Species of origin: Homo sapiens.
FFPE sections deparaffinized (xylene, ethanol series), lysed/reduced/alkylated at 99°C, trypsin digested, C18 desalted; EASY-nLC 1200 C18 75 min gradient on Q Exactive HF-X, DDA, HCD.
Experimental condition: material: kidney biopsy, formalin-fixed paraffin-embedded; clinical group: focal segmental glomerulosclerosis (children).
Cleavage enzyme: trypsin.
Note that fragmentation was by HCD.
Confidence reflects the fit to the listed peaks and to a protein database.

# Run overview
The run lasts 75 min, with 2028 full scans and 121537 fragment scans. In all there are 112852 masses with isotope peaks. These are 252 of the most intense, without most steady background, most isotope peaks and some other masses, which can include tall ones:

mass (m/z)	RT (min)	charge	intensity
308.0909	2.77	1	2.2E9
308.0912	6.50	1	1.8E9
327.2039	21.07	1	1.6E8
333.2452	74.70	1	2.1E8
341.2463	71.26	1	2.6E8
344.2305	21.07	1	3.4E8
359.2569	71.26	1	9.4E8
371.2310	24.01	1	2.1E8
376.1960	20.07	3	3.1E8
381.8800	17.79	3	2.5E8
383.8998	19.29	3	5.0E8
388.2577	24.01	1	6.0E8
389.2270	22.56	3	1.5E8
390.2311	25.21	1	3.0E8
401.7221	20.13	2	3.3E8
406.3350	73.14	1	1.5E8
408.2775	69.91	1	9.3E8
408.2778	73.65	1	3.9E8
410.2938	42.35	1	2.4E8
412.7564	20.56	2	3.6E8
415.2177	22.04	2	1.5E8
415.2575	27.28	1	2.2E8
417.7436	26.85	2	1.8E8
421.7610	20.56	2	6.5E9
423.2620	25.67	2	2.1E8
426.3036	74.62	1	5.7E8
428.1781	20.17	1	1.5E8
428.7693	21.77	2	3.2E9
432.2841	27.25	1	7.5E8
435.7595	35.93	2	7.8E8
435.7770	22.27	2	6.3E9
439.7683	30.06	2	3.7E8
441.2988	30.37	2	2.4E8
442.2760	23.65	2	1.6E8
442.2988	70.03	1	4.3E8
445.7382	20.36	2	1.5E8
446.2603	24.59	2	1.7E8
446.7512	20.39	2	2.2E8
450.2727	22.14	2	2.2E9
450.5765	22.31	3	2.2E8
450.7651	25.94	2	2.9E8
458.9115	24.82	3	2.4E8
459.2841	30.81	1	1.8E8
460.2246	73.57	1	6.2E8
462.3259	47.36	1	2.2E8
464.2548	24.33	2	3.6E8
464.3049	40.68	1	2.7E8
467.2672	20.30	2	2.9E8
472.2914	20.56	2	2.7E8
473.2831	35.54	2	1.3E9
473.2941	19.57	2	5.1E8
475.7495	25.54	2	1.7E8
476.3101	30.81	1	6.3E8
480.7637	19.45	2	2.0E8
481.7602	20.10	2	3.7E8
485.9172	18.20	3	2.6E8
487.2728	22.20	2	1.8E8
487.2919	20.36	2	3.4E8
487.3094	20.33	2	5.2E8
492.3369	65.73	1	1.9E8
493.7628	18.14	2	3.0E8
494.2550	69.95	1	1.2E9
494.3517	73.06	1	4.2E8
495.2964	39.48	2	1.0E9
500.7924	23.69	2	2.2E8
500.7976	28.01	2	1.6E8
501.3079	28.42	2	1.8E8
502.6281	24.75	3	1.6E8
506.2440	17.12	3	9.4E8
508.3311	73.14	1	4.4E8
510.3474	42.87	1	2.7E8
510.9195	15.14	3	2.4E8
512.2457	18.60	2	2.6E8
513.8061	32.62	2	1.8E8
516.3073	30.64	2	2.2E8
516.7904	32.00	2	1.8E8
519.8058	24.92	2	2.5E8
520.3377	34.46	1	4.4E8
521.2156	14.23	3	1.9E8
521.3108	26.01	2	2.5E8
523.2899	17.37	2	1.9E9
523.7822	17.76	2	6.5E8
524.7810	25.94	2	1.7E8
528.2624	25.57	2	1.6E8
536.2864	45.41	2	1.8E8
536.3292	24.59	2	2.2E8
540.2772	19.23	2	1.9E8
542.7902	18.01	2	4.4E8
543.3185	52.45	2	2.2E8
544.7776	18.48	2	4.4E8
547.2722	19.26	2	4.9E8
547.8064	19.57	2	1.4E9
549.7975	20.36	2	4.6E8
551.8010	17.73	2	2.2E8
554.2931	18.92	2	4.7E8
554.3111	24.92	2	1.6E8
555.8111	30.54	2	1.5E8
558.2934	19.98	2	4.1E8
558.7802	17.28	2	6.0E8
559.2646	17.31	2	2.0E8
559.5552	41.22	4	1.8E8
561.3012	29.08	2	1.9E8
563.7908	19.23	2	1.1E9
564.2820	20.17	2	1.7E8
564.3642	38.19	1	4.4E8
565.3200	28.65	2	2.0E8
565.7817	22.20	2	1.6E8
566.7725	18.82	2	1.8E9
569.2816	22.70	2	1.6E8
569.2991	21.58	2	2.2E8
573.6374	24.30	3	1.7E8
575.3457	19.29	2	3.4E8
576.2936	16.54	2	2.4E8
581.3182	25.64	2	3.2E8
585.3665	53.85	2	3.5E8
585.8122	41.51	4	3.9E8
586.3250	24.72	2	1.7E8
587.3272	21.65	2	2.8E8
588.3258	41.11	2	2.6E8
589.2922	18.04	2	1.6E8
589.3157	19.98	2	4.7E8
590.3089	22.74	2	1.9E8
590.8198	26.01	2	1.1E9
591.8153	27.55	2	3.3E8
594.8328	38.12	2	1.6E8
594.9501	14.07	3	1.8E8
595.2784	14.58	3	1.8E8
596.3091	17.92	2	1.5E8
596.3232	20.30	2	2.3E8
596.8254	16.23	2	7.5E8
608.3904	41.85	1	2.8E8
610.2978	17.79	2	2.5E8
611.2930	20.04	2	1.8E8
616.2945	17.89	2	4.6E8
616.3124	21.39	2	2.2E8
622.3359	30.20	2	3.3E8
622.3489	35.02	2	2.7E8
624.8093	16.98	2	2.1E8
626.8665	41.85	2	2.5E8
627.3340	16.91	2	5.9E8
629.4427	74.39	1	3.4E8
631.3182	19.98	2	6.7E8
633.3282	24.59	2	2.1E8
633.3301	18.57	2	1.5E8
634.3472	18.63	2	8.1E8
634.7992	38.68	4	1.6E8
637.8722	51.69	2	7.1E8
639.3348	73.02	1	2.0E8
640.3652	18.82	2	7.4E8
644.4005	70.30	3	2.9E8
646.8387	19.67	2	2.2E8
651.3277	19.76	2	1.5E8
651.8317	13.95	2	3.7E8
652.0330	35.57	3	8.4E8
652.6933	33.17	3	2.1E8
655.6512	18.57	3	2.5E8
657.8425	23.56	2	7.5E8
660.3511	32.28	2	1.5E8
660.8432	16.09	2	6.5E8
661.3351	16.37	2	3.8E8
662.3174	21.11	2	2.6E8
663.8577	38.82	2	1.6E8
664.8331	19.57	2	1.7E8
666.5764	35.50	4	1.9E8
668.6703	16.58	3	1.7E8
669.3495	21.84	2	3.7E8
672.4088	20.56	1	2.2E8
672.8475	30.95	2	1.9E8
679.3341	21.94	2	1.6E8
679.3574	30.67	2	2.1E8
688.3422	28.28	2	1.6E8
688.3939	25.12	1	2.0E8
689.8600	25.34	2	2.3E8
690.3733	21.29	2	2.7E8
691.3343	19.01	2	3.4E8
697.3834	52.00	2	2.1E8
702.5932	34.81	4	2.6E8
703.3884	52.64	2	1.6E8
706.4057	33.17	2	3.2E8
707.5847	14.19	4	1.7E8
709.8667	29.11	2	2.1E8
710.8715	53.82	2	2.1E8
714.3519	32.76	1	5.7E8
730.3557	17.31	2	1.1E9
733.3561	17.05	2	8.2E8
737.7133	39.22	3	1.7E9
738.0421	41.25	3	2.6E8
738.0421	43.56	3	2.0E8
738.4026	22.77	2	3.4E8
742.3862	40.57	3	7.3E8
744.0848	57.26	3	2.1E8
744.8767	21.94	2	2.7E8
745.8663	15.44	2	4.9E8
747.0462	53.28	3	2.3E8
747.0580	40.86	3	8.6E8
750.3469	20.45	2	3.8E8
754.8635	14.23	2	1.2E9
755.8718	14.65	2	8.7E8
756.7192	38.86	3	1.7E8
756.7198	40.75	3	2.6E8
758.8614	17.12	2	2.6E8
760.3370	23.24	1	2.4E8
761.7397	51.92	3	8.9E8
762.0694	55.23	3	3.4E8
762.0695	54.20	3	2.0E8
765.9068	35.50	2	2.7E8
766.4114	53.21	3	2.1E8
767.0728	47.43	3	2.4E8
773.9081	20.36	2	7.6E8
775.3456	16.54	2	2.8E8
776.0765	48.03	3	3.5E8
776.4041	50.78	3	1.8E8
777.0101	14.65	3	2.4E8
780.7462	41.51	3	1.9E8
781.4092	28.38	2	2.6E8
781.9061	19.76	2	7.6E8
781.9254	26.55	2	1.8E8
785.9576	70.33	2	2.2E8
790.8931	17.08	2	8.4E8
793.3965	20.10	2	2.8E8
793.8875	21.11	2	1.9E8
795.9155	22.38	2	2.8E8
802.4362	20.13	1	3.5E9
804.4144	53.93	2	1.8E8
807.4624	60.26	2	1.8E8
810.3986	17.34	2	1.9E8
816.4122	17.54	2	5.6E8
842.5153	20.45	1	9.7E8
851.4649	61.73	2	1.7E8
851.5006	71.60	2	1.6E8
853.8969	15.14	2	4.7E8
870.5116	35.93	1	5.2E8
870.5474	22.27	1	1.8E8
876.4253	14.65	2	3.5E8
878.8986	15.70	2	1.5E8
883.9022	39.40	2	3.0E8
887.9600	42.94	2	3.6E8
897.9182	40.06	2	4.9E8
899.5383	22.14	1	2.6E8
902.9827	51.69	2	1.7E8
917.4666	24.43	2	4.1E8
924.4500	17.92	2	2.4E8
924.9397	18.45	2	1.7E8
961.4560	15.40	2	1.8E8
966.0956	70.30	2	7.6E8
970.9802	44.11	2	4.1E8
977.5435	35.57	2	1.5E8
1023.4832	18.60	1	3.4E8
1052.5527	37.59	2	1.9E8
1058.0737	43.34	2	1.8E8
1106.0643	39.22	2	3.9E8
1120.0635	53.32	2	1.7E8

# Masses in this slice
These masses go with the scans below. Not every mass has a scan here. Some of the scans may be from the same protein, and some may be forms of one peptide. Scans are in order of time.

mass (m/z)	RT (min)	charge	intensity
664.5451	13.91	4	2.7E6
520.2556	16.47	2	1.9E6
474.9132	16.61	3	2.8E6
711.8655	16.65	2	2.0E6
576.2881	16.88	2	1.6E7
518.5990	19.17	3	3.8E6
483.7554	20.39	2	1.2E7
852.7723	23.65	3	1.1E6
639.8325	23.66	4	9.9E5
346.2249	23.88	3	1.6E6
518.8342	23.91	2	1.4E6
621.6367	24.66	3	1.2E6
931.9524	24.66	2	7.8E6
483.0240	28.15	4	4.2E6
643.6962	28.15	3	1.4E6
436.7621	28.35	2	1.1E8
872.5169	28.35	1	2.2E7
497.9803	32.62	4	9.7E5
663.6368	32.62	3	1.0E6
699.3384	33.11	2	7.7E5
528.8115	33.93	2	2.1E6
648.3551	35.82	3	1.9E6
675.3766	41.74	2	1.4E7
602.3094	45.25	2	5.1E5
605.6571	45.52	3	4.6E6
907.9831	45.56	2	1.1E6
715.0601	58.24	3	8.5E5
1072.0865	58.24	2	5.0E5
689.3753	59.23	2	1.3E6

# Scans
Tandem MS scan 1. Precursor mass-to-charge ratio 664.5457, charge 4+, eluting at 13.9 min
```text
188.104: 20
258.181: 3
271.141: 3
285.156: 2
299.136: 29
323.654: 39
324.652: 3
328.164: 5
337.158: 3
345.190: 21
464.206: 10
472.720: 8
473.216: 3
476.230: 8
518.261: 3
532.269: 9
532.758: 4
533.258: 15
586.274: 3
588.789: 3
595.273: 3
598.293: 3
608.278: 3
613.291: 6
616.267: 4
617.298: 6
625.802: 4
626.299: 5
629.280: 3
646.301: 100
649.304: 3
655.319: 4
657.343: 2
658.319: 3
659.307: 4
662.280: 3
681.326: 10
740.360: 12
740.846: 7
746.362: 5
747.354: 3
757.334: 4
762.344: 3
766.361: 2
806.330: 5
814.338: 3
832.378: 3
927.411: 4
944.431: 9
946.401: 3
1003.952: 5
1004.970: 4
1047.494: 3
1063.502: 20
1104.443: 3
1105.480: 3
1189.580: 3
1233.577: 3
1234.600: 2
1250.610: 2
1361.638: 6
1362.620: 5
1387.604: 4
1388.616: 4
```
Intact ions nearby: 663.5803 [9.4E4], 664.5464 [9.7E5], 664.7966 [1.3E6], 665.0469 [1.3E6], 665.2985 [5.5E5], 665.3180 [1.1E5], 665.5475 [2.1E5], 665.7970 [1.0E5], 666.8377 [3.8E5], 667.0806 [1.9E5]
Sequence: unassigned

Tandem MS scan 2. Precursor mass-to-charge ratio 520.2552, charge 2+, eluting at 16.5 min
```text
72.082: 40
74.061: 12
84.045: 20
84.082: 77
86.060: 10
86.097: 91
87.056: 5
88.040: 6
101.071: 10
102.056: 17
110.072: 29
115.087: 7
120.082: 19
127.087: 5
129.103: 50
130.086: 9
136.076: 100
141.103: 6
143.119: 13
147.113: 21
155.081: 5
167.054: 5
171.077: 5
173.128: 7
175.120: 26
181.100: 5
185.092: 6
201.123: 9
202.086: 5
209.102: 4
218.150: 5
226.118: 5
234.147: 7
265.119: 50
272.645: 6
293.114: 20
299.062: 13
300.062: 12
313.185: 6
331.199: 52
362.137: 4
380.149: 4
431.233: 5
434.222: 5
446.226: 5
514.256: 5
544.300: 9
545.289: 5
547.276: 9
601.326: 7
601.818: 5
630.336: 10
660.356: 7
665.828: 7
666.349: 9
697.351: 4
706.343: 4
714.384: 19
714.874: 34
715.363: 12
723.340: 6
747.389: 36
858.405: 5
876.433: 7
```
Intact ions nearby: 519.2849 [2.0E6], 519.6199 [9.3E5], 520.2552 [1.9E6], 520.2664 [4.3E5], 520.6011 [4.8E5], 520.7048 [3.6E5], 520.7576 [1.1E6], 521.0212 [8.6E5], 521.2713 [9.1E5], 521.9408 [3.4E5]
Sequence: YESLTDPSK
Chance of being right: 99%
Could also be: none in contention
Source protein: Heat shock protein HSP 90-alpha (HSP90AA1, P07900) (or a close relative)
Assigned peaks: imm(T) = 74.061, imm(E-H2O) = 84.045, imm(K-NH3) = 84.082, imm(L/I) = 86.097, imm(D) = 88.040, imm(E) = 102.056, y1-H2O = 129.103, y1-NH3 = 130.086, imm(Y) = 136.076, y1 = 147.113, internal-SL-CO = 173.128, internal-PS = 185.092, internal-SL = 201.123, y2 = 234.147, a2 = 265.119, b2 = 293.114, y3-H2O = 313.185, y3 = 331.199, b3-H2O = 362.137, b3 = 380.149, y4 = 446.226, y5 = 547.276, y6 = 660.356, y7 = 747.389, y8 = 876.433

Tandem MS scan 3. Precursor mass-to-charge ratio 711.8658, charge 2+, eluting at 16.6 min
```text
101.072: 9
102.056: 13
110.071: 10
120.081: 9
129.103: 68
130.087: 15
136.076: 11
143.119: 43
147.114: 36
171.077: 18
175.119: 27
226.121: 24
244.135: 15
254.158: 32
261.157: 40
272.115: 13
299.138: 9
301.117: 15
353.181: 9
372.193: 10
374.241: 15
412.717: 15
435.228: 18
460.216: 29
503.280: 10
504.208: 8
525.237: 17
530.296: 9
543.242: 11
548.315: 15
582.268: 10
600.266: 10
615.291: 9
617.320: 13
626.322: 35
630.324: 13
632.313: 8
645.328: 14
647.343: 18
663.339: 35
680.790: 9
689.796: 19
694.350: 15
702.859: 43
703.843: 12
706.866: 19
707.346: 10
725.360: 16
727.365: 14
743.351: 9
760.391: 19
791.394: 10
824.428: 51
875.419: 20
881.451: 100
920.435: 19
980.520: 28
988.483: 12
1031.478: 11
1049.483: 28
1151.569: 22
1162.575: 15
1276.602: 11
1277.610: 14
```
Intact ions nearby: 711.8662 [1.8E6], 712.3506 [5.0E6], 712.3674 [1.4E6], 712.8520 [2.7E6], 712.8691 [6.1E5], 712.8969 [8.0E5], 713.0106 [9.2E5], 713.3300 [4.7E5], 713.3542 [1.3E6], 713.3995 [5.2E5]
Sequence: EK[Methyl]YIDQEELNK
Chance of being right: 85%
Could also be: none of these (prob. 15%)
Source protein: Heat shock protein HSP 90-alpha (HSP90AA1, P07900) (or a close relative)
Assigned peaks: imm(Q) = 101.072, a1 = 102.056, y1-H2O = 129.103, y1-NH3 = 130.087, imm(Y) = 136.076, y1 = 147.114, y2-NH3 = 244.135, y2 = 261.157, y3 = 374.241, b3 = 435.228, y4 = 503.280, b8^2 = 525.237, b4-H2O = 530.296, b4 = 548.315, y5-NH3 = 615.291, y5 = 632.313, b5-H2O = 645.328, y10^2 = 647.343, b5 = 663.339, parent-H2O^2 = 702.859, y6-NH3 = 743.351, y6 = 760.391, b6 = 791.394, y7 = 875.419, b7 = 920.435, y8 = 988.483, b8-H2O = 1031.478, b8 = 1049.483, y9 = 1151.569, b9 = 1162.575, b10 = 1276.602, b10 13C = 1277.610

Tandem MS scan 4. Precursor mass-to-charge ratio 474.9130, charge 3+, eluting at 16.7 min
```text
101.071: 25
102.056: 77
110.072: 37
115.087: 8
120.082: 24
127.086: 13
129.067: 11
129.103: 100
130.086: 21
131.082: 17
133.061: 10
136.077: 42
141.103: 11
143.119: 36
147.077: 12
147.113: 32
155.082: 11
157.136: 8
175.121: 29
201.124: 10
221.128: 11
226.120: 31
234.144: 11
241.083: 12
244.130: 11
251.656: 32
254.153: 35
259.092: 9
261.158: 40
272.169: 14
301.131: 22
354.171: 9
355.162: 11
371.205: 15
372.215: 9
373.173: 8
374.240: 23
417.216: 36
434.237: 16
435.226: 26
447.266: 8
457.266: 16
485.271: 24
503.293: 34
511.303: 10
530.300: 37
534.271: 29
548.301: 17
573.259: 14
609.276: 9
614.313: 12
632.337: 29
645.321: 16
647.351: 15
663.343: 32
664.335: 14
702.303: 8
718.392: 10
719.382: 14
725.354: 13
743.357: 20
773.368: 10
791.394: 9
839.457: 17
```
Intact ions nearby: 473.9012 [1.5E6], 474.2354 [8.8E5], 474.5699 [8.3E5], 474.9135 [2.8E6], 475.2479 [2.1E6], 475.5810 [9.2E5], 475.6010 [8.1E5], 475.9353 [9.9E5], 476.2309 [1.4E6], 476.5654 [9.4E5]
The same neutral mass as scan 3, in a different charge state and at about the same time. The peaks in common include that scan's b3, b5, b6, y1, y2 and y3.
Sequence: EK[Methyl]YIDQEELNK
Chance of being right: 70%
Could also be: E[Methyl]KYIDQEELNK (prob. 15%)
Positional isomers that this scan does not fully resolve.
Source protein: Heat shock protein HSP 90-alpha (HSP90AA1, P07900) (or a close relative)
Assigned peaks, assuming the first: imm(Q) = 101.071, a1 = 102.056, y1-H2O = 129.103, y1-NH3 = 130.086, y2^2 = 131.082, imm(Y) = 136.077, y1 = 147.113, internal-EE-H2O = 241.083, y2-NH3 = 244.130, b2-H2O = 254.153, internal-EE = 259.092, y2 = 261.158, y3 = 374.240, b3-H2O = 417.216, b3 = 435.226, y4-H2O = 485.271, b4-H2O = 530.300, b4 = 548.301, y5-H2O = 614.313, y5 = 632.337, b5-H2O = 645.321, b5 = 663.343, y6-NH3 = 743.357, b6-H2O = 773.368, b6 = 791.394

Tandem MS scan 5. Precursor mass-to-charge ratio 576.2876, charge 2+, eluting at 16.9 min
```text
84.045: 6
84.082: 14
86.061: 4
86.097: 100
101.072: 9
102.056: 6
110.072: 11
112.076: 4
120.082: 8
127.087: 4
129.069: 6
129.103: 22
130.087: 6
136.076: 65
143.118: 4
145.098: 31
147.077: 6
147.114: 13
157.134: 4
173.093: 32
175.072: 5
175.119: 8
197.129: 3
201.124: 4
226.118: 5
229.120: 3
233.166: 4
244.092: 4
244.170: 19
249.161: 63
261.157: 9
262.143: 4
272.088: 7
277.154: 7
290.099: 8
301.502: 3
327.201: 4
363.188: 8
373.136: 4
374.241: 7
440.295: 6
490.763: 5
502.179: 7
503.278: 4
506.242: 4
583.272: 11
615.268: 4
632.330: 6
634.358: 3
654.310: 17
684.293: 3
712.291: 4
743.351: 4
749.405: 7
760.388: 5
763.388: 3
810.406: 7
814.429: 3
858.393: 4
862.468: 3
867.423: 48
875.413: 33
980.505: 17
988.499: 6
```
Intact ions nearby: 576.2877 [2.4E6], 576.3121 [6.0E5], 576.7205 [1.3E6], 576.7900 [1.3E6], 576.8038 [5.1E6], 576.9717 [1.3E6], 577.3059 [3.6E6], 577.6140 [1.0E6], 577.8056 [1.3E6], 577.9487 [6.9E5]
Compared with scan 3, the neutral mass is about 271.16 Da lighter. The peaks in common include scan 3's y1, y2, y3, y4, y6, y7 and y8. Moved by the same mass: scan 3's b4 to 277.154 (b2 here).
Sequence: YIDQEELNK
Chance of being right: 99%
Could also be: none in contention
Source protein: Heat shock protein HSP 90-alpha (HSP90AA1, P07900) (or a close relative)
Assigned peaks: imm(E-H2O) = 84.045, imm(K-NH3) = 84.082, imm(L/I) = 86.097, imm(Q) = 101.072, imm(E) = 102.056, y1-H2O = 129.103, y1-NH3 = 130.087, imm(Y) = 136.076, y1 = 147.114, internal-ID-CO = 201.124, internal-ID = 229.120, internal-DQ = 244.092, a2 = 249.161, y2 = 261.157, b2 = 277.154, internal-DQE = 373.136, y3 = 374.241, internal-DQEE = 502.179, y4 = 503.278, y5 = 632.330, y6-NH3 = 743.351, y6 = 760.388, y7-NH3 = 858.393, y7 = 875.413, y8 = 988.499

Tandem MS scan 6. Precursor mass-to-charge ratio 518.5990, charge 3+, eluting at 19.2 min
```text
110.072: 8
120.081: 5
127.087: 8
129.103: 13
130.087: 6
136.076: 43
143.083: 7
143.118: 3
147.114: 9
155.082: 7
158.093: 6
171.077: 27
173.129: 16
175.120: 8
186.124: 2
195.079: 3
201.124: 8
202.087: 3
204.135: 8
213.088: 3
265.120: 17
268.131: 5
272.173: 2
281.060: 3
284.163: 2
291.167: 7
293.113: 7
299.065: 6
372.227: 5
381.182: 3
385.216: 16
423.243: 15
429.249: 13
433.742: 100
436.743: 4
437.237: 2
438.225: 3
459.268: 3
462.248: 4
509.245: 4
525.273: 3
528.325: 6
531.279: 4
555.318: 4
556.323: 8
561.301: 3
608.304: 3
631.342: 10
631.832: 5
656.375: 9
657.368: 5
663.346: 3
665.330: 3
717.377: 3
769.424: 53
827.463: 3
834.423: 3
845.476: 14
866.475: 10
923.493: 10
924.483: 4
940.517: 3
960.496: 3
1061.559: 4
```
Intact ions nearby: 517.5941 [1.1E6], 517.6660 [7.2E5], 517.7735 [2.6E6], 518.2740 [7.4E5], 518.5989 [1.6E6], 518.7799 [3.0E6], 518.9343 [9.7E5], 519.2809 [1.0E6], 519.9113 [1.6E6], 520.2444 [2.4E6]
Compared with scan 2, this peptide measures about 514.28 Da heavier. Shared peaks include scan 2's b2 and y1. Moved by the same mass: scan 2's y3 to 845.476 (y8 here), y4 to 960.496 (y9 here), y5 to 1061.559 (y10 here).
Sequence: YESLTDPSK[Methyl]LDSGK
Chance of being right: 70%
Could also be: YESLTDPSKLD[Methyl]SGK (prob. 15%); none of these (prob. 15%)
Positional isomers that this scan does not fully resolve.
Source protein: Heat shock protein HSP 90-alpha (HSP90AA1, P07900) (or a close relative)
Assigned peaks, assuming the first: y1-H2O = 129.103, y1-NH3 = 130.087, imm(Y) = 136.076, y1 = 147.114, y2-H2O = 186.124, y2 = 204.135, a2 = 265.120, y3 = 291.167, b2 = 293.113, y8^2 = 423.243, b9-H2O^2 = 509.245, y10^2 = 531.279, internal-PSK[Methyl]LD = 555.318, y12^2 = 631.342, y8-H2O = 827.463, y8 = 845.476, y9 = 960.496, y10 = 1061.559

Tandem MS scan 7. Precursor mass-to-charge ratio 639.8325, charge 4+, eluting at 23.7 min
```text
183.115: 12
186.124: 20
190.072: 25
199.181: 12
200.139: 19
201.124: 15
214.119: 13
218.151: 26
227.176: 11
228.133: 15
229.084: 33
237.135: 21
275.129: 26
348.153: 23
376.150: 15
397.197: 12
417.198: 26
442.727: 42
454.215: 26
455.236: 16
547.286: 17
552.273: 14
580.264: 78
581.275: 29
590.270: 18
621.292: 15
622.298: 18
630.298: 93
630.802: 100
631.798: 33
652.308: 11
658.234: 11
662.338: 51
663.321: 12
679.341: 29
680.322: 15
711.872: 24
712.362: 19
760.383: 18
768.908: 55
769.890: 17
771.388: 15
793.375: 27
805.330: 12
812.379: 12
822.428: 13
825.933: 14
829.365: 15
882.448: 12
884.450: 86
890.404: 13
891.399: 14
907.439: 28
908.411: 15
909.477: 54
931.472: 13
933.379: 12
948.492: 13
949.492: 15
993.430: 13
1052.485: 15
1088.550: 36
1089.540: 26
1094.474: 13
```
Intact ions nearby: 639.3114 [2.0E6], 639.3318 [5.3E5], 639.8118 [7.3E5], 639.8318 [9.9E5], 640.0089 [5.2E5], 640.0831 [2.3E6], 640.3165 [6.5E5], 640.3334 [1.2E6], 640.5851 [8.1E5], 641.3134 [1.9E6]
Sequence: HHAAYVNNLNVTEEK[Methyl]YQEALAK
Chance of being right: 55%
Could also be: HHAAYVNNLNVTE[Methyl]EKYQEALAK (prob. 15%); HHAAYVNNLNVTEE[Methyl]KYQEALAK (prob. 15%); none of these (prob. 15%)
Positional isomers that this scan does not fully resolve.
Source protein: Superoxide dismutase [Mn], mitochondrial (SOD2, P04179)
Assigned peaks, assuming the first: y2-H2O = 200.139, y2-NH3 = 201.124, y2 = 218.151, b2 = 275.129, b7^2 = 397.197, b4 = 417.198, b8^2 = 454.215, a5 = 552.273, b5 = 580.264, y11^2 = 662.338, b6 = 679.341, y12^2 = 711.872, y13-NH3^2 = 760.383, y13^2 = 768.908, b7 = 793.375, y7 = 822.428, y15^2 = 882.448, b8-NH3 = 890.404

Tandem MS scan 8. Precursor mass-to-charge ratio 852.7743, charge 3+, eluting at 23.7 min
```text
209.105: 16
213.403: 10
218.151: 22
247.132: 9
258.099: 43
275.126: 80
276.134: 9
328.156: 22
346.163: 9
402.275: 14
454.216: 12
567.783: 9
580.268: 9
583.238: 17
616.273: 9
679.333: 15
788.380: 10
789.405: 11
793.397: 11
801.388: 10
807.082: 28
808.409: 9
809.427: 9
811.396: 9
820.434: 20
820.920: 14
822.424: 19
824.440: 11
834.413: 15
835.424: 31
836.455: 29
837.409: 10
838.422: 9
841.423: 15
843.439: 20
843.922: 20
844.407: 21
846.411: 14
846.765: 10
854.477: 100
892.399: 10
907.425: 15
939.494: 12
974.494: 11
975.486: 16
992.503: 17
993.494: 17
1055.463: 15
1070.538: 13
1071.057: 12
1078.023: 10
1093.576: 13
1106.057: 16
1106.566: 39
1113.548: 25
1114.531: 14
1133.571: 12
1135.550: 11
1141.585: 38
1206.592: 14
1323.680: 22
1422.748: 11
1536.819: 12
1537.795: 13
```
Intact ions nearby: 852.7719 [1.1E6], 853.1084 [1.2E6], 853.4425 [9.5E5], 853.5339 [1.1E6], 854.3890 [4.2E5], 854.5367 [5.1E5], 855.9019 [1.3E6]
Sequence: HHAAYVNNLNVTEEKYQE[Methyl]ALAK
Chance of being right: 75%
Could also be: HHAAYVNNLNVTEEK[Methyl]YQEALAK (prob. 5%); none of these (prob. 20%)
Positional isomers that this scan does not fully resolve.
Source protein: Superoxide dismutase [Mn], mitochondrial (SOD2, P04179)
Assigned peaks, assuming the first: b4^2 = 209.105, y2 = 218.151, a2 = 247.132, b2 = 275.126, b3-H2O = 328.156, b3 = 346.163, y4 = 402.275, b8^2 = 454.216, b10^2 = 567.783, b5 = 580.268, b6 = 679.333, b14-NH3^2 = 788.380, y21^3 = 807.082, y7 = 836.455, parent-H2O^3 = 846.765, b8 = 907.425, y16^2 = 939.494, y18^2 = 1070.538, b18^2 = 1078.023, y9 = 1093.576, y19^2 = 1106.057, y19^2 13C = 1106.566, b19^2 = 1113.548, y20^2 = 1141.585, y11 = 1323.680, y12 = 1422.748, y13 = 1536.819

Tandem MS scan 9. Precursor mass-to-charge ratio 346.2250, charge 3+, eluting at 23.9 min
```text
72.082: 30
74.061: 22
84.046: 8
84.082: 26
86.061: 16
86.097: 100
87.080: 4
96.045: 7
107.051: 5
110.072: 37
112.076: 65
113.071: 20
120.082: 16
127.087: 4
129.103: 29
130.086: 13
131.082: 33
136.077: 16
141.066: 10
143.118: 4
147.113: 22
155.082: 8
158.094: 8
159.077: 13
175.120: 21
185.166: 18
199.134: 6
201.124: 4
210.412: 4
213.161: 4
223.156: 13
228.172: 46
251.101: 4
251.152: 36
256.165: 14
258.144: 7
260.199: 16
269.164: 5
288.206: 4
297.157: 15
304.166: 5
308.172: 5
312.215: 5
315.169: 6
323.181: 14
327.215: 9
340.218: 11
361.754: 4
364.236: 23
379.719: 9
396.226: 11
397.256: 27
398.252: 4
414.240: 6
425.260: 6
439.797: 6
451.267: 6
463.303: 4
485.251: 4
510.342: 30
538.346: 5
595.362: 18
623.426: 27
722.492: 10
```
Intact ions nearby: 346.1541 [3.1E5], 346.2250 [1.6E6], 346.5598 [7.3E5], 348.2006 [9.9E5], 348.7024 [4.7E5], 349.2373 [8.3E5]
Sequence: GTK[Formyl]VILHLK
Chance of being right: 90%
Could also be: none in contention
Source protein: Heat shock protein HSP 90-alpha (HSP90AA1, P07900) (or a close relative)
Assigned peaks: imm(V) = 72.082, y1^2 = 74.061, imm(K-NH3) = 84.082, imm(L/I) = 86.097, imm(H) = 110.072, y1-H2O = 129.103, y1-NH3 = 130.086, a2 = 131.082, b2-H2O = 141.066, y1 = 147.113, b2 = 159.077, internal-VI-CO = 185.166, y3^2 = 199.134, internal-VI = 213.161, internal-LH-CO = 223.156, internal-K[Formyl]V-CO = 228.172, internal-LH = 251.152, internal-K[Formyl]V = 256.165, internal-TK[Formyl] = 258.144, y2 = 260.199, b3-H2O = 297.157, y5^2 = 312.215, b3 = 315.169, y8^3 = 327.215, parent-H2O^3 = 340.218, y6^2 = 361.754, internal-ILH = 364.236, b4-H2O = 396.226, y3 = 397.256, b4 = 414.240, y7^2 = 439.797, internal-VILH = 463.303, y4 = 510.342, y5 = 623.426, y6 = 722.492

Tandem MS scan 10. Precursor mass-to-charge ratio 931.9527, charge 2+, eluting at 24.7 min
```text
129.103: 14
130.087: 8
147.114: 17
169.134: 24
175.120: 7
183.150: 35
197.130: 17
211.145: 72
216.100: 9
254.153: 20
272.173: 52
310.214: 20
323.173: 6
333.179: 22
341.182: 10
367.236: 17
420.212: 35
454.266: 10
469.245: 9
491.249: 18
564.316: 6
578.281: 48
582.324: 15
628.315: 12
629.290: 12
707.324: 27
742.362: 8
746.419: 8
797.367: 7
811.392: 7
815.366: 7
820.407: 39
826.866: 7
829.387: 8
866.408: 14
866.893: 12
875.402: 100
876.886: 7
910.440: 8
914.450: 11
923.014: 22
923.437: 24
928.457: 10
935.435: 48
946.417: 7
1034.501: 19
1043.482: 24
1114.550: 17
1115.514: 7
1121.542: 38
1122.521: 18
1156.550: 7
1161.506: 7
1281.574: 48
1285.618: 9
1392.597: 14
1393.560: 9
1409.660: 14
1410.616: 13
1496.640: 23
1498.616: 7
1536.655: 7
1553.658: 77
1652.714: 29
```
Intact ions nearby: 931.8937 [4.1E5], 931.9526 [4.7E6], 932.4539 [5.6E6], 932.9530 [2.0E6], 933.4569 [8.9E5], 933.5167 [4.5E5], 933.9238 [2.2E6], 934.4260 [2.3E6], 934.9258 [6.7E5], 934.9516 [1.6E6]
Sequence: LPVGSQC[Carbamidomethyl]SVDLESASGEK
Chance of being right: 99%
Could also be: none in contention
Source protein: Tenascin (TNC, P24821)
Assigned peaks: y1-H2O = 129.103, y1-NH3 = 130.087, y1 = 147.114, internal-PV-CO = 169.134, a2 = 183.150, internal-PV = 197.130, b2 = 211.145, internal-SQ = 216.100, internal-PVG = 254.153, b3 = 310.214, y3 = 333.179, internal-PVGS = 341.182, b4 = 367.236, y4 = 420.212, b5 = 454.266, internal-PVGSQ = 469.245, y5 = 491.249, b6-H2O = 564.316, y6 = 578.281, b6 = 582.324, y7 = 707.324, b7 = 742.362, b8-H2O = 811.392, y8 = 820.407, y16^2 = 826.866, b8 = 829.387, y17-H2O^2 = 866.408, y17-NH3^2 = 866.893, y17^2 = 875.402, b9-H2O = 910.440, parent-NH3^2 = 923.437, b9 = 928.457, y9 = 935.435, y10 = 1034.501, b10 = 1043.482, y11 = 1121.542, b11 = 1156.550, y12 = 1281.574, b12 = 1285.618, y13-NH3 = 1392.597, y14 = 1496.640, y15-NH3 = 1536.655, y15 = 1553.658

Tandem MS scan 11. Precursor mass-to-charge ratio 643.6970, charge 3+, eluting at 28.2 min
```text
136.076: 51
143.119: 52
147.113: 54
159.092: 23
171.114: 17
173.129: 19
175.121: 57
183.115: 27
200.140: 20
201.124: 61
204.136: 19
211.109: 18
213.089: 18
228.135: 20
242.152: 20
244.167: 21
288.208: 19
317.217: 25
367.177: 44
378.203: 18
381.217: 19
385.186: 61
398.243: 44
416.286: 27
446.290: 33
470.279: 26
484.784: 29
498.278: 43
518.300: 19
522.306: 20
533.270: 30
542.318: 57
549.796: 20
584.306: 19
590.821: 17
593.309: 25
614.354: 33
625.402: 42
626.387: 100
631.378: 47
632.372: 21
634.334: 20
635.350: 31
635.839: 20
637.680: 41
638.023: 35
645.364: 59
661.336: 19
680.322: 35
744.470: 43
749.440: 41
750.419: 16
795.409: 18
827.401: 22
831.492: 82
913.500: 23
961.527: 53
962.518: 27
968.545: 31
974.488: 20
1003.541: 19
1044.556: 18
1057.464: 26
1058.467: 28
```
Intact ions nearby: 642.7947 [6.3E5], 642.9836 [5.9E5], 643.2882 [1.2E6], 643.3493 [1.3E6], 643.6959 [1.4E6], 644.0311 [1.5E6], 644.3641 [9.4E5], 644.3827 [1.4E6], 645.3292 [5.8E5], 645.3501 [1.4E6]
Sequence: K[Methyl]HLEINPDHSIIETLR
Chance of being right: 90%
Could also be: none in contention
Source protein: Heat shock protein HSP 90-alpha (HSP90AA1, P07900)
Assigned peaks: y1 = 175.121, y2 = 288.208, y8^2 = 484.784, y4 = 518.300, b4 = 522.306, b9^2 = 549.796, b10-H2O^2 = 584.306, y10^2 = 590.821, b10^2 = 593.309, y5-NH3 = 614.354, y5 = 631.378, parent-H2O^3 = 637.680, parent-NH3^3 = 638.023, y6 = 744.470, b6 = 749.440, y7 = 831.492, b8 = 961.527, y8 = 968.545

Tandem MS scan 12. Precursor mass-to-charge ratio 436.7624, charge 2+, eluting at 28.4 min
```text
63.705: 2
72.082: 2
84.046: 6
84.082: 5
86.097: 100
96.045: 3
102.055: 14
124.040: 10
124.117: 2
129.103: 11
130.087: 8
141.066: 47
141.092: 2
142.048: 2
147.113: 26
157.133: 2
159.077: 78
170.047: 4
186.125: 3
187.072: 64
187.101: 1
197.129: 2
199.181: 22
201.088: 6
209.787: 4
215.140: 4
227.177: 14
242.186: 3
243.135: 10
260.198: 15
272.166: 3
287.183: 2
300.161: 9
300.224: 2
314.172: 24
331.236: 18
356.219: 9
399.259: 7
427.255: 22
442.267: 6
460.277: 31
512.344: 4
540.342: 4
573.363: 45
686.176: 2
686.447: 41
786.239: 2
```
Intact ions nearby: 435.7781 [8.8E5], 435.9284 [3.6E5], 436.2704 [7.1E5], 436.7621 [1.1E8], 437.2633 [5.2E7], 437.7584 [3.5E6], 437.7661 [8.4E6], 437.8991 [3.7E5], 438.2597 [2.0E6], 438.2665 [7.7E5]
Sequence: GELLEAIK
Chance of being right: 99%
Could also be: none in contention
Source protein: Superoxide dismutase [Mn], mitochondrial (SOD2, P04179)
Assigned peaks: imm(E-H2O) = 84.046, imm(K-NH3) = 84.082, imm(L/I) = 86.097, imm(E) = 102.055, y1-H2O = 129.103, y1-NH3 = 130.087, y1 = 147.113, a2 = 159.077, b2 = 187.072, internal-LL-CO = 199.181, internal-EA = 201.088, internal-EL-CO = 215.140, internal-LL = 227.177, y2-H2O = 242.186, internal-EL = 243.135, y2 = 260.198, y5^2 = 287.183, internal-LEA = 314.172, y3 = 331.236, internal-ELL = 356.219, internal-LLEA = 427.255, y4-H2O = 442.267, y4 = 460.277, y5 = 573.363, y6 = 686.447

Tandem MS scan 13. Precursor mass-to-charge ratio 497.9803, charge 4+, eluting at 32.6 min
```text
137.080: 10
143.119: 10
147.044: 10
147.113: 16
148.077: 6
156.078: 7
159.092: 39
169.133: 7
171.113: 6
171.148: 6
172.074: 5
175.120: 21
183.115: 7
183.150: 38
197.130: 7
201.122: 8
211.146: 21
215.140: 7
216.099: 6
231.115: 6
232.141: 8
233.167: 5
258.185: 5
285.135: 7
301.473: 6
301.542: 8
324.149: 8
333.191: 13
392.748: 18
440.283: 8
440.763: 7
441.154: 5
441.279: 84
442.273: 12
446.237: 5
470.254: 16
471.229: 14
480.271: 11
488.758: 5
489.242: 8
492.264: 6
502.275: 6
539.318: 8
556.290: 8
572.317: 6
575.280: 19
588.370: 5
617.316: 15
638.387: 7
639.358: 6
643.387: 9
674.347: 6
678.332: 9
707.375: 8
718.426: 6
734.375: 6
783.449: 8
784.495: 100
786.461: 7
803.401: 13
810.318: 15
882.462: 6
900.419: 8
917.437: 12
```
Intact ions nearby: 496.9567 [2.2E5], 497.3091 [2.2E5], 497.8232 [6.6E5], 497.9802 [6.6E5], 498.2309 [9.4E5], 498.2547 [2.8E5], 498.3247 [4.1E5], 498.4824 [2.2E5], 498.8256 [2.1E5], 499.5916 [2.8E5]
Sequence: YGDNNHSQGVNWFHWK
Chance of being right: 90%
Could also be: none in contention
Source protein: Tenascin (TNC, P24821)
Assigned peaks: y1 = 147.113, imm(W) = 159.092, y2 = 333.191, y3 = 470.254, y4 = 617.316, y5 = 803.401, y6-NH3 = 900.419, y6 = 917.437

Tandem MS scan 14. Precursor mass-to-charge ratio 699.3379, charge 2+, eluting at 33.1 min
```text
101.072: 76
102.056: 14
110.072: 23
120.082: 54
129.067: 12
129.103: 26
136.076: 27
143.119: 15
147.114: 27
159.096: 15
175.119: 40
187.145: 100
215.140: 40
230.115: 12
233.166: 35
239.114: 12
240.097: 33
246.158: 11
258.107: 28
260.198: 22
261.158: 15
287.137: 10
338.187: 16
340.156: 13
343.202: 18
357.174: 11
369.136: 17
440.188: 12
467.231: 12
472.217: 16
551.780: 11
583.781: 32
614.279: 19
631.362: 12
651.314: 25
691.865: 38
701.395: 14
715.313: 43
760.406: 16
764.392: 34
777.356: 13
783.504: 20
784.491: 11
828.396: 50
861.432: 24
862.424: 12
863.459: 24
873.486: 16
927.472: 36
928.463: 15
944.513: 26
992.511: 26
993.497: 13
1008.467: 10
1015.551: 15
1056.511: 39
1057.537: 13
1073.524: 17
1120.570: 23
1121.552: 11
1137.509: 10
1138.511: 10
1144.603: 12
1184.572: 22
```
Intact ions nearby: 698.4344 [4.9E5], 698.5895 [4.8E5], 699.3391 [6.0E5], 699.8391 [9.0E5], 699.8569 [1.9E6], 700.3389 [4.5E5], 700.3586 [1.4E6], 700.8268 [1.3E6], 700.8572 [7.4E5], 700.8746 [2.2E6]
Sequence: FLEM[Oxidation]C[Carbamidomethyl]NDLLAR
Chance of being right: 90%
Could also be: none in contention
Source protein: Heat shock 70 kDa protein 4 (HSPA4, P34932)
Assigned peaks: imm(E) = 102.056, imm(F) = 120.082, y1 = 175.119, a2 = 233.166, y2 = 246.158, b2 = 261.158, y6 = 701.395, y7 = 861.432, y8 = 1008.467, y9 = 1137.509, y9 13C = 1138.511
Further peaks fit a co-eluting peptide: TLQEVLTM[Oxidation]EYR, 2+, precursor 699.86. Ions: b2 = 215.140, y2 = 338.187, b3 = 343.202, y3 = 467.231, y5 = 715.313, y6 = 828.396, y8 = 1056.511, y9 = 1184.572

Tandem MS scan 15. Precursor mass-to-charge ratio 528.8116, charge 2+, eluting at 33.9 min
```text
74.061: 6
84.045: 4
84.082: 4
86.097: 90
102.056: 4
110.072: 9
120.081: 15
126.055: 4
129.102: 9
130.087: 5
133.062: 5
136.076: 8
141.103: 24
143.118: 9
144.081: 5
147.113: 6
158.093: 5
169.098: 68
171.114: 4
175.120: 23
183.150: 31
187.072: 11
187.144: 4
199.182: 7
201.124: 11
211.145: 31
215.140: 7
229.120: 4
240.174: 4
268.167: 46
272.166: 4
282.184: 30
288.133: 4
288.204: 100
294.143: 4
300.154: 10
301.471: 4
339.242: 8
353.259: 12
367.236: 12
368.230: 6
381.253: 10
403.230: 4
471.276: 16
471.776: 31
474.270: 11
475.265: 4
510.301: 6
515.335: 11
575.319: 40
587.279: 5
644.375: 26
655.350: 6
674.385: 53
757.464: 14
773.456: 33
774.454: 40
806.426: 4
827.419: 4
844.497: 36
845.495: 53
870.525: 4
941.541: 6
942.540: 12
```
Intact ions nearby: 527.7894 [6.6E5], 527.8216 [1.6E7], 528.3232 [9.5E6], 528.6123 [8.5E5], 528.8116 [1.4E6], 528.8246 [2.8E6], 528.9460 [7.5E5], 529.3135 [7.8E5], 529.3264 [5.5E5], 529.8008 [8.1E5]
Against scan 12, the neutral mass is about 184.10 Da heavier. The peaks in common include that scan's b2. Shifted by that mass: that scan's y3 to 515.335 (y4 here), y4 to 644.375 (y5 here), y5 to 757.464 (y6 here), y6 to 870.525 (y7 here).
Sequence: GELLEAIK[Formyl]R
Chance of being right: 55%
Could also be: none of these (prob. 45%)
Source protein: Superoxide dismutase [Mn], mitochondrial (SOD2, P04179), if the peptide is right
Assigned peaks: imm(E-H2O) = 84.045, imm(L/I) = 86.097, imm(E) = 102.056, y1-NH3 = 158.093, y1 = 175.120, b2 = 187.072, b3 = 300.154, y4 = 515.335, y5 = 644.375, y6 = 757.464, y7 = 870.525

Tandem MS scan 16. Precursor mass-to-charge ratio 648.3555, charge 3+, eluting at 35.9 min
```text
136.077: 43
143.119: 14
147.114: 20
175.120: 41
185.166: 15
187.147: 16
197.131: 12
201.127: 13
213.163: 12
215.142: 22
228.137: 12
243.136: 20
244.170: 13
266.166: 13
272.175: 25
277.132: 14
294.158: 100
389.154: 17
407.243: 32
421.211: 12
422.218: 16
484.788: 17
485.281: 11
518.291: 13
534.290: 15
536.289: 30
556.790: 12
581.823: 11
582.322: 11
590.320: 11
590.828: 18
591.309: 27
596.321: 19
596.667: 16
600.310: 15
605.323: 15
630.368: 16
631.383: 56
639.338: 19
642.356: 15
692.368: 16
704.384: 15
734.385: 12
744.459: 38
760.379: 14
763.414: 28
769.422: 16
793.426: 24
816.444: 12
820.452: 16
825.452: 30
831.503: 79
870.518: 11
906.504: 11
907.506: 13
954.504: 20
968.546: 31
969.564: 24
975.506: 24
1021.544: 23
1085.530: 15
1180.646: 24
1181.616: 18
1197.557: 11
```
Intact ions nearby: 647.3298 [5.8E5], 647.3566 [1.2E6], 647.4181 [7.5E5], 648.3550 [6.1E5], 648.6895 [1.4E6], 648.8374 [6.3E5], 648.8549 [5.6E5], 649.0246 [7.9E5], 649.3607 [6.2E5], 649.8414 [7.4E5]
Against scan 11, the neutral mass is about 13.98 Da heavier. Recurring here: scan 11's y1, y4, y5, y6, y7, y8, y8^2 and y10^2. Moved by the same mass, divided by the ion's charge: that scan's b4 to 536.289, b6 to 763.414, b8 to 975.506, b9^2 to 556.790, b10^2 to 600.310.
Sequence: K[Formyl]HLEINPDHSIIETLR
Chance of being right: 75%
Could also be: [Formyl]-KHLEINPDHSIIETLR (prob. 15%)
Positional isomers that this scan does not fully resolve.
Source protein: Heat shock protein HSP 90-alpha (HSP90AA1, P07900)
Assigned peaks, assuming the first: y1 = 175.120, internal-TL-CO = 187.147, internal-TL-H2O = 197.131, internal-SI = 201.127, internal-TL = 215.142, internal-IN = 228.137, internal-LE = 243.136, a2 = 266.166, b2-NH3 = 277.132, b2 = 294.158, b3 = 407.243, b7-NH3^2 = 422.218, y8^2 = 484.788, y4 = 518.291, b4 = 536.289, b9^2 = 556.790, y10-H2O^2 = 581.823, y10-NH3^2 = 582.322, y10^2 = 590.828, y15^3 = 596.321, b10^2 = 600.310, y5 = 631.383, y11-NH3^2 = 639.338, parent-H2O^3 = 642.356, y12^2 = 704.384, y6 = 744.459, y13-NH3^2 = 760.379, b6 = 763.414, y14-H2O^2 = 816.444, y14^2 = 825.452, y7 = 831.503, y8 = 968.546, b8 = 975.506, y10 = 1180.646

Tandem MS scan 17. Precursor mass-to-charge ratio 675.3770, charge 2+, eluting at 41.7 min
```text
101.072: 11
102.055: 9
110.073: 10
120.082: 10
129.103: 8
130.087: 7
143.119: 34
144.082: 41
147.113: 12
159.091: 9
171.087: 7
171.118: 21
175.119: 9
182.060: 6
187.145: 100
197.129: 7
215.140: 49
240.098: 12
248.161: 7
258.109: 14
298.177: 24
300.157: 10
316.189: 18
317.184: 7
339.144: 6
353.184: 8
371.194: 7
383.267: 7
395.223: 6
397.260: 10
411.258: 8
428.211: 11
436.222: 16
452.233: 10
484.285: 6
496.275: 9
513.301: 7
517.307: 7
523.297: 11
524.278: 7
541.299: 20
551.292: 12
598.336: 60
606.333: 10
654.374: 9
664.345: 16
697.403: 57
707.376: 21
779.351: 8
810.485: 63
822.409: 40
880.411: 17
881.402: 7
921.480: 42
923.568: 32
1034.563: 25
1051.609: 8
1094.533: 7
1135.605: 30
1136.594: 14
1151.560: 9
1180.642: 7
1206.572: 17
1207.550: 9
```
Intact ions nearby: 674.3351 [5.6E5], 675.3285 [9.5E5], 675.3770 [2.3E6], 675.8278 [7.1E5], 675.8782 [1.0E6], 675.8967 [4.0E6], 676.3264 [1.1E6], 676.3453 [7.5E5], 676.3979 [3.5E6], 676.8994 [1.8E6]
Sequence: TLTIVDTGIGMTK
Chance of being right: 50%
Could also be: TLTLVDTGIGMTK (prob. 50%)
These differ only by I and L, which have the same mass.
Source protein: Heat shock protein HSP 90-alpha (HSP90AA1, P07900) (or a close relative)
Assigned peaks, assuming the first: y1-H2O = 129.103, y1-NH3 = 130.087, y1 = 147.113, a2 = 187.145, b2-H2O = 197.129, b2 = 215.140, y2 = 248.161, b3-H2O = 298.177, b3 = 316.189, b4-H2O = 411.258, y4 = 436.222, y9-H2O^2 = 452.233, y6 = 606.333, y7 = 707.376, y8 = 822.409, y9 = 921.480, y10 = 1034.563, y11 = 1135.605
Further peaks fit a co-eluting peptide: GLEQLLVGGSHLK, 2+, precursor 675.90. Ions: b3 = 300.157, y3 = 397.260, b5 = 541.299, y6 = 598.336, y7 = 697.403, y8 = 810.485, y9 = 923.568

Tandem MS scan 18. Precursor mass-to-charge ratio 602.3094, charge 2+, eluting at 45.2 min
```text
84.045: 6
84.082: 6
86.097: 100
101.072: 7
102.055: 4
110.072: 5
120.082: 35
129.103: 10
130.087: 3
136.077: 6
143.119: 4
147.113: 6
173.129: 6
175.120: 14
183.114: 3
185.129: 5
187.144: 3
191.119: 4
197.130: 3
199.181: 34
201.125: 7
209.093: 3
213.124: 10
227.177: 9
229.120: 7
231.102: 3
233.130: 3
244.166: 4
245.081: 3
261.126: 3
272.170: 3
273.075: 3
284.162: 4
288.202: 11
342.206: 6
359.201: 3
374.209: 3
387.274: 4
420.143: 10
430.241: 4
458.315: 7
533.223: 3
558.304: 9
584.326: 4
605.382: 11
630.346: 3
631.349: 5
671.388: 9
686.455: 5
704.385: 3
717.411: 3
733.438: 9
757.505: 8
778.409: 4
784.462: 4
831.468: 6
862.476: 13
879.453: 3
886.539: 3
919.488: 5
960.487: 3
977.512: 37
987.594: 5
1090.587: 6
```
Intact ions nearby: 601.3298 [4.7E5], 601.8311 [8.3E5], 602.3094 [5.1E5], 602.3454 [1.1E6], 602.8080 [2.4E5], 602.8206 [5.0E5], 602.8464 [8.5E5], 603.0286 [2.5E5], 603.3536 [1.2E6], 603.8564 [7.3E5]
Sequence: [Formyl]-DEFLIQASPR
Chance of being right: 70%
Could also be: none of these (prob. 30%)
Source protein: Ras-related protein Rab-7a (RAB7A, P51149), if the peptide is right
Assigned peaks: imm(E-H2O) = 84.045, imm(L/I) = 86.097, imm(Q) = 101.072, imm(E) = 102.055, imm(F) = 120.082, y1 = 175.120, a2 = 245.081, y2 = 272.170, b2 = 273.075, y3 = 359.201, b3 = 420.143, y4 = 430.241, b4 = 533.223, y5 = 558.304, y6 = 671.388, y7 = 784.462

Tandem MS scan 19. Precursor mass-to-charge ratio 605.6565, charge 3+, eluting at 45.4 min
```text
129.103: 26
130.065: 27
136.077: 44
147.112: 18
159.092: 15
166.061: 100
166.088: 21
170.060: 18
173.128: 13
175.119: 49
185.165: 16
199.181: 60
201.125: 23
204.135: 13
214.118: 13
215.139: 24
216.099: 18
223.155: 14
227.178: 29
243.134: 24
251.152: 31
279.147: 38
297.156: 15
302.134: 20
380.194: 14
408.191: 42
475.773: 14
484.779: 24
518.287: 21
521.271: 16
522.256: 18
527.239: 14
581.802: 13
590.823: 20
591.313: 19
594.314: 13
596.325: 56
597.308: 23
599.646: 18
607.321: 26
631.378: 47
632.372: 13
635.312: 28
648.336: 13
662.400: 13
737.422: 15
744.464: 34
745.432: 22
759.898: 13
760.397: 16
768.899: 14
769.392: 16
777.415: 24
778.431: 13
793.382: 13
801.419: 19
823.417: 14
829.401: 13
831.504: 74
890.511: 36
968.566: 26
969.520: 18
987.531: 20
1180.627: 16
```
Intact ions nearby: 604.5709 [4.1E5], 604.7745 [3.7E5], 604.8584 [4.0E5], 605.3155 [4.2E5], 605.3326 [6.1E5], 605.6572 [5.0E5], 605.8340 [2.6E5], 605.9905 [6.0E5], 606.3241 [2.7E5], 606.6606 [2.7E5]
Relative to scan 11, this peptide measures about 114.12 Da lighter. Recurring here: that scan's y1, y5, y6, y7, y8, y8^2 and y10^2. Shifted by that mass: that scan's b4 to 408.191 (b3 here), b6 to 635.312 (b5 here).
Sequence: [Formyl]-HLEINPDHSIIETLR
Chance of being right: 85%
Could also be: none of these (prob. 15%)
Source protein: Heat shock protein HSP 90-alpha (HSP90AA1, P07900)
Assigned peaks: b1 = 166.061, internal-SI-CO = 173.128, y1 = 175.119, internal-II-CO = 199.181, internal-SI = 201.125, internal-TL = 215.139, internal-II = 227.178, internal-LE = 243.134, a2 = 251.152, b2 = 279.147, a3 = 380.194, b3 = 408.191, y8-H2O^2 = 475.773, y8^2 = 484.779, y4 = 518.287, b4 = 521.271, b9-H2O^2 = 527.239, y10^2 = 590.823, parent-H2O^3 = 599.646, a5 = 607.321, y5 = 631.378, b5 = 635.312, y6 = 744.464, y13-H2O^2 = 759.898, y13-NH3^2 = 760.397, y13^2 = 768.899, y7 = 831.504, y8 = 968.566, y10 = 1180.627

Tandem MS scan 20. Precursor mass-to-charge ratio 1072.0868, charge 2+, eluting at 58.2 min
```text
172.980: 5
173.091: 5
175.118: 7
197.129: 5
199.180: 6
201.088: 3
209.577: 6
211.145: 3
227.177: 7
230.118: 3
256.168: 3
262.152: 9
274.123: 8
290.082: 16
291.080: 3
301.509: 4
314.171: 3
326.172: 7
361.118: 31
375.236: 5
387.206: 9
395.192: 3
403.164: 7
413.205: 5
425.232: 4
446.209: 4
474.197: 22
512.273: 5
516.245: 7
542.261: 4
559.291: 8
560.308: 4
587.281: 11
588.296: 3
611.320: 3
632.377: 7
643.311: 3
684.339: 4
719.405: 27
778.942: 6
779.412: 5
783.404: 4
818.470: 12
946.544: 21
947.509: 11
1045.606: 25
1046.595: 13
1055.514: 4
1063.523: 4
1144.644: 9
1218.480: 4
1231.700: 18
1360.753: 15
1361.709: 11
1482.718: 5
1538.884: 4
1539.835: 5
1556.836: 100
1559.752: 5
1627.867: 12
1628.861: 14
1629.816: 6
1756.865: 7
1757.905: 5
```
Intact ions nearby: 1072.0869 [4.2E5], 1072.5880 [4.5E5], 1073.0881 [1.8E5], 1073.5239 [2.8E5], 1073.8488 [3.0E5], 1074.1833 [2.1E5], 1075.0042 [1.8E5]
Sequence: ILC[Carbamidomethyl]EAPVESVVQVSGTVISR
Chance of being right: 99%
Could also be: none in contention
Source protein: Aspartate--tRNA ligase, mitochondrial (DARS2, Q6PI48)
Assigned peaks: internal-EA-CO = 173.091, y1 = 175.118, internal-PV = 197.129, a2 = 199.180, internal-EA = 201.088, b2 = 227.177, y2 = 262.152, internal-LC[Carbamidomethyl] = 274.123, internal-C[Carbamidomethyl]E = 290.082, internal-PVE = 326.172, internal-C[Carbamidomethyl]EA = 361.118, y3 = 375.236, b3 = 387.206, internal-LC[Carbamidomethyl]E = 403.164, internal-PVES = 413.205, internal-PVESV = 512.273, b4 = 516.245, a5 = 559.291, b5 = 587.281, y6 = 632.377, b6 = 684.339, y7 = 719.405, y15^2 = 778.942, b7 = 783.404, y8 = 818.470, y9 = 946.544, y10 = 1045.606, y12 = 1231.700, y13 = 1360.753, y15-H2O = 1538.884, y15-NH3 = 1539.835, y15 = 1556.836

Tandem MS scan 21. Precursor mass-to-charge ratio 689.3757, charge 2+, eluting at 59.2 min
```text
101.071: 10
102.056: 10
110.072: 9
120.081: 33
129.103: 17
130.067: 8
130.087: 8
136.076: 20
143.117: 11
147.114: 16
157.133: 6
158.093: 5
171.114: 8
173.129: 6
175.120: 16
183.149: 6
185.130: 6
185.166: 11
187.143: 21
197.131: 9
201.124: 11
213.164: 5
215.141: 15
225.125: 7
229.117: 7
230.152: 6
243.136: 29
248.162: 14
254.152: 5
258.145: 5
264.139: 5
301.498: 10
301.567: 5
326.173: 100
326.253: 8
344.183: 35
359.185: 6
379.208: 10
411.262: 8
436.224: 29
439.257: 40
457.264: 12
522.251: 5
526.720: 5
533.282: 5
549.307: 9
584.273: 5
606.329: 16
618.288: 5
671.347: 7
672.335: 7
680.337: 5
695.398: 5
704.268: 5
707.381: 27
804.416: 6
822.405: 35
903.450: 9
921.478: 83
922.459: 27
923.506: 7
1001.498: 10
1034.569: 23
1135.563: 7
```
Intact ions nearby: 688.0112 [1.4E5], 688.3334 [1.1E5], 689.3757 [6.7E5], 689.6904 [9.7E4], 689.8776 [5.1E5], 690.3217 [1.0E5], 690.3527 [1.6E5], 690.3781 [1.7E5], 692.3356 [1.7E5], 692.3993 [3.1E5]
Sequence: [Formyl]-TLTIVDTGIGMTK
Chance of being right: 45%
Could also be: [Formyl]-TLTLVDTGIGMTK (prob. 45%)
These differ only by I and L, which have the same mass.
Source protein: Heat shock protein HSP 90-alpha (HSP90AA1, P07900) (or a close relative)
Assigned peaks, assuming the first: a1 = 102.056, y1-H2O = 129.103, y1-NH3 = 130.087, internal-GI-CO = 143.117, y1 = 147.114, internal-GI = 171.114, a2 = 215.141, b2-H2O = 225.125, y2-H2O = 230.152, b2 = 243.136, y2 = 248.162, b3-H2O = 326.173, b3 = 344.183, y3 = 379.208, y4 = 436.224, b4-H2O = 439.257, b4 = 457.264, y5 = 549.307, y6 = 606.329, y7 = 707.381, y8 = 822.405, y9 = 921.478, y10 = 1034.569

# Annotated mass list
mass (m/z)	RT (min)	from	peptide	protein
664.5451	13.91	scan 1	unlabelled	-
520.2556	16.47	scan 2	YESLTDPSK	HSP90AA1 (or a close relative)
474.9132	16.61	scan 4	EK[Methyl]YIDQEELNK (site uncertain)	HSP90AA1 (or a close relative)
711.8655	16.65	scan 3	EK[Methyl]YIDQEELNK	HSP90AA1 (or a close relative)
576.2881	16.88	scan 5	YIDQEELNK	HSP90AA1 (or a close relative)
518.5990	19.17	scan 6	YESLTDPSK[Methyl]LDSGK (site uncertain)	HSP90AA1 (or a close relative)
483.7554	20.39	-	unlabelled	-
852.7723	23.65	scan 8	HHAAYVNNLNVTEEKYQE[Methyl]ALAK (site uncertain)	SOD2
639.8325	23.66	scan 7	HHAAYVNNLNVTEEK[Methyl]YQEALAK (site uncertain)	SOD2
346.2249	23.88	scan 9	GTK[Formyl]VILHLK	HSP90AA1 (or a close relative)
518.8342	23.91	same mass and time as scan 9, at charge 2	GTK[Formyl]VILHLK	HSP90AA1 (or a close relative)
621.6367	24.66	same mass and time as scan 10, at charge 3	LPVGSQC[Carbamidomethyl]SVDLESASGEK	TNC
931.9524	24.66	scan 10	LPVGSQC[Carbamidomethyl]SVDLESASGEK	TNC
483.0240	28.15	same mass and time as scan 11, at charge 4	K[Methyl]HLEINPDHSIIETLR	HSP90AA1
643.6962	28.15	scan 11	K[Methyl]HLEINPDHSIIETLR	HSP90AA1
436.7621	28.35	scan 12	GELLEAIK	SOD2
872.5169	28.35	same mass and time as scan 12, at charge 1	GELLEAIK	SOD2
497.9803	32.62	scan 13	YGDNNHSQGVNWFHWK	TNC
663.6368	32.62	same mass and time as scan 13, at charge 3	YGDNNHSQGVNWFHWK	TNC
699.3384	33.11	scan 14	FLEM[Oxidation]C[Carbamidomethyl]NDLLAR	HSPA4
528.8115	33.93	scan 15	GELLEAIK[Formyl]R (uncertain)	SOD2, if the peptide is right
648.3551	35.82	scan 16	K[Formyl]HLEINPDHSIIETLR (site uncertain)	HSP90AA1
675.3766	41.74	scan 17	TLTIVDTGIGMTK (I or L uncertain)	HSP90AA1 (or a close relative)
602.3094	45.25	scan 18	[Formyl]-DEFLIQASPR (uncertain)	RAB7A, if the peptide is right
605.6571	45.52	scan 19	[Formyl]-HLEINPDHSIIETLR	HSP90AA1
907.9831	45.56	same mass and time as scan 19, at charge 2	[Formyl]-HLEINPDHSIIETLR	HSP90AA1
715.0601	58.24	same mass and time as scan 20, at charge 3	ILC[Carbamidomethyl]EAPVESVVQVSGTVISR	DARS2
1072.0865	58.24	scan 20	ILC[Carbamidomethyl]EAPVESVVQVSGTVISR	DARS2
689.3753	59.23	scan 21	[Formyl]-TLTIVDTGIGMTK (I or L uncertain)	HSP90AA1 (or a close relative)

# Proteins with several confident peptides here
- Scans 2, 3, 4, 5, 6, 9, 11, 16, 17, 19 and 21: 8 peptides of Heat shock protein HSP 90-alpha (HSP90AA1, P07900). These scans cover residues 61-74, 88-100, 183-191, 282-292 and 632-647 of its 732 residues. 6 of the peptides could also come from a close relative.
- Scans 7, 8 and 12: 2 peptides of Superoxide dismutase [Mn], mitochondrial (SOD2, P04179). These scans cover residues 54-75 and 115-122 of its 222 residues. Scan 15 may belong here too.
- Scans 10 and 13: 2 peptides of Tenascin (TNC, P24821). These scans cover residues 58-75 and 2158-2173 of its 2201 residues.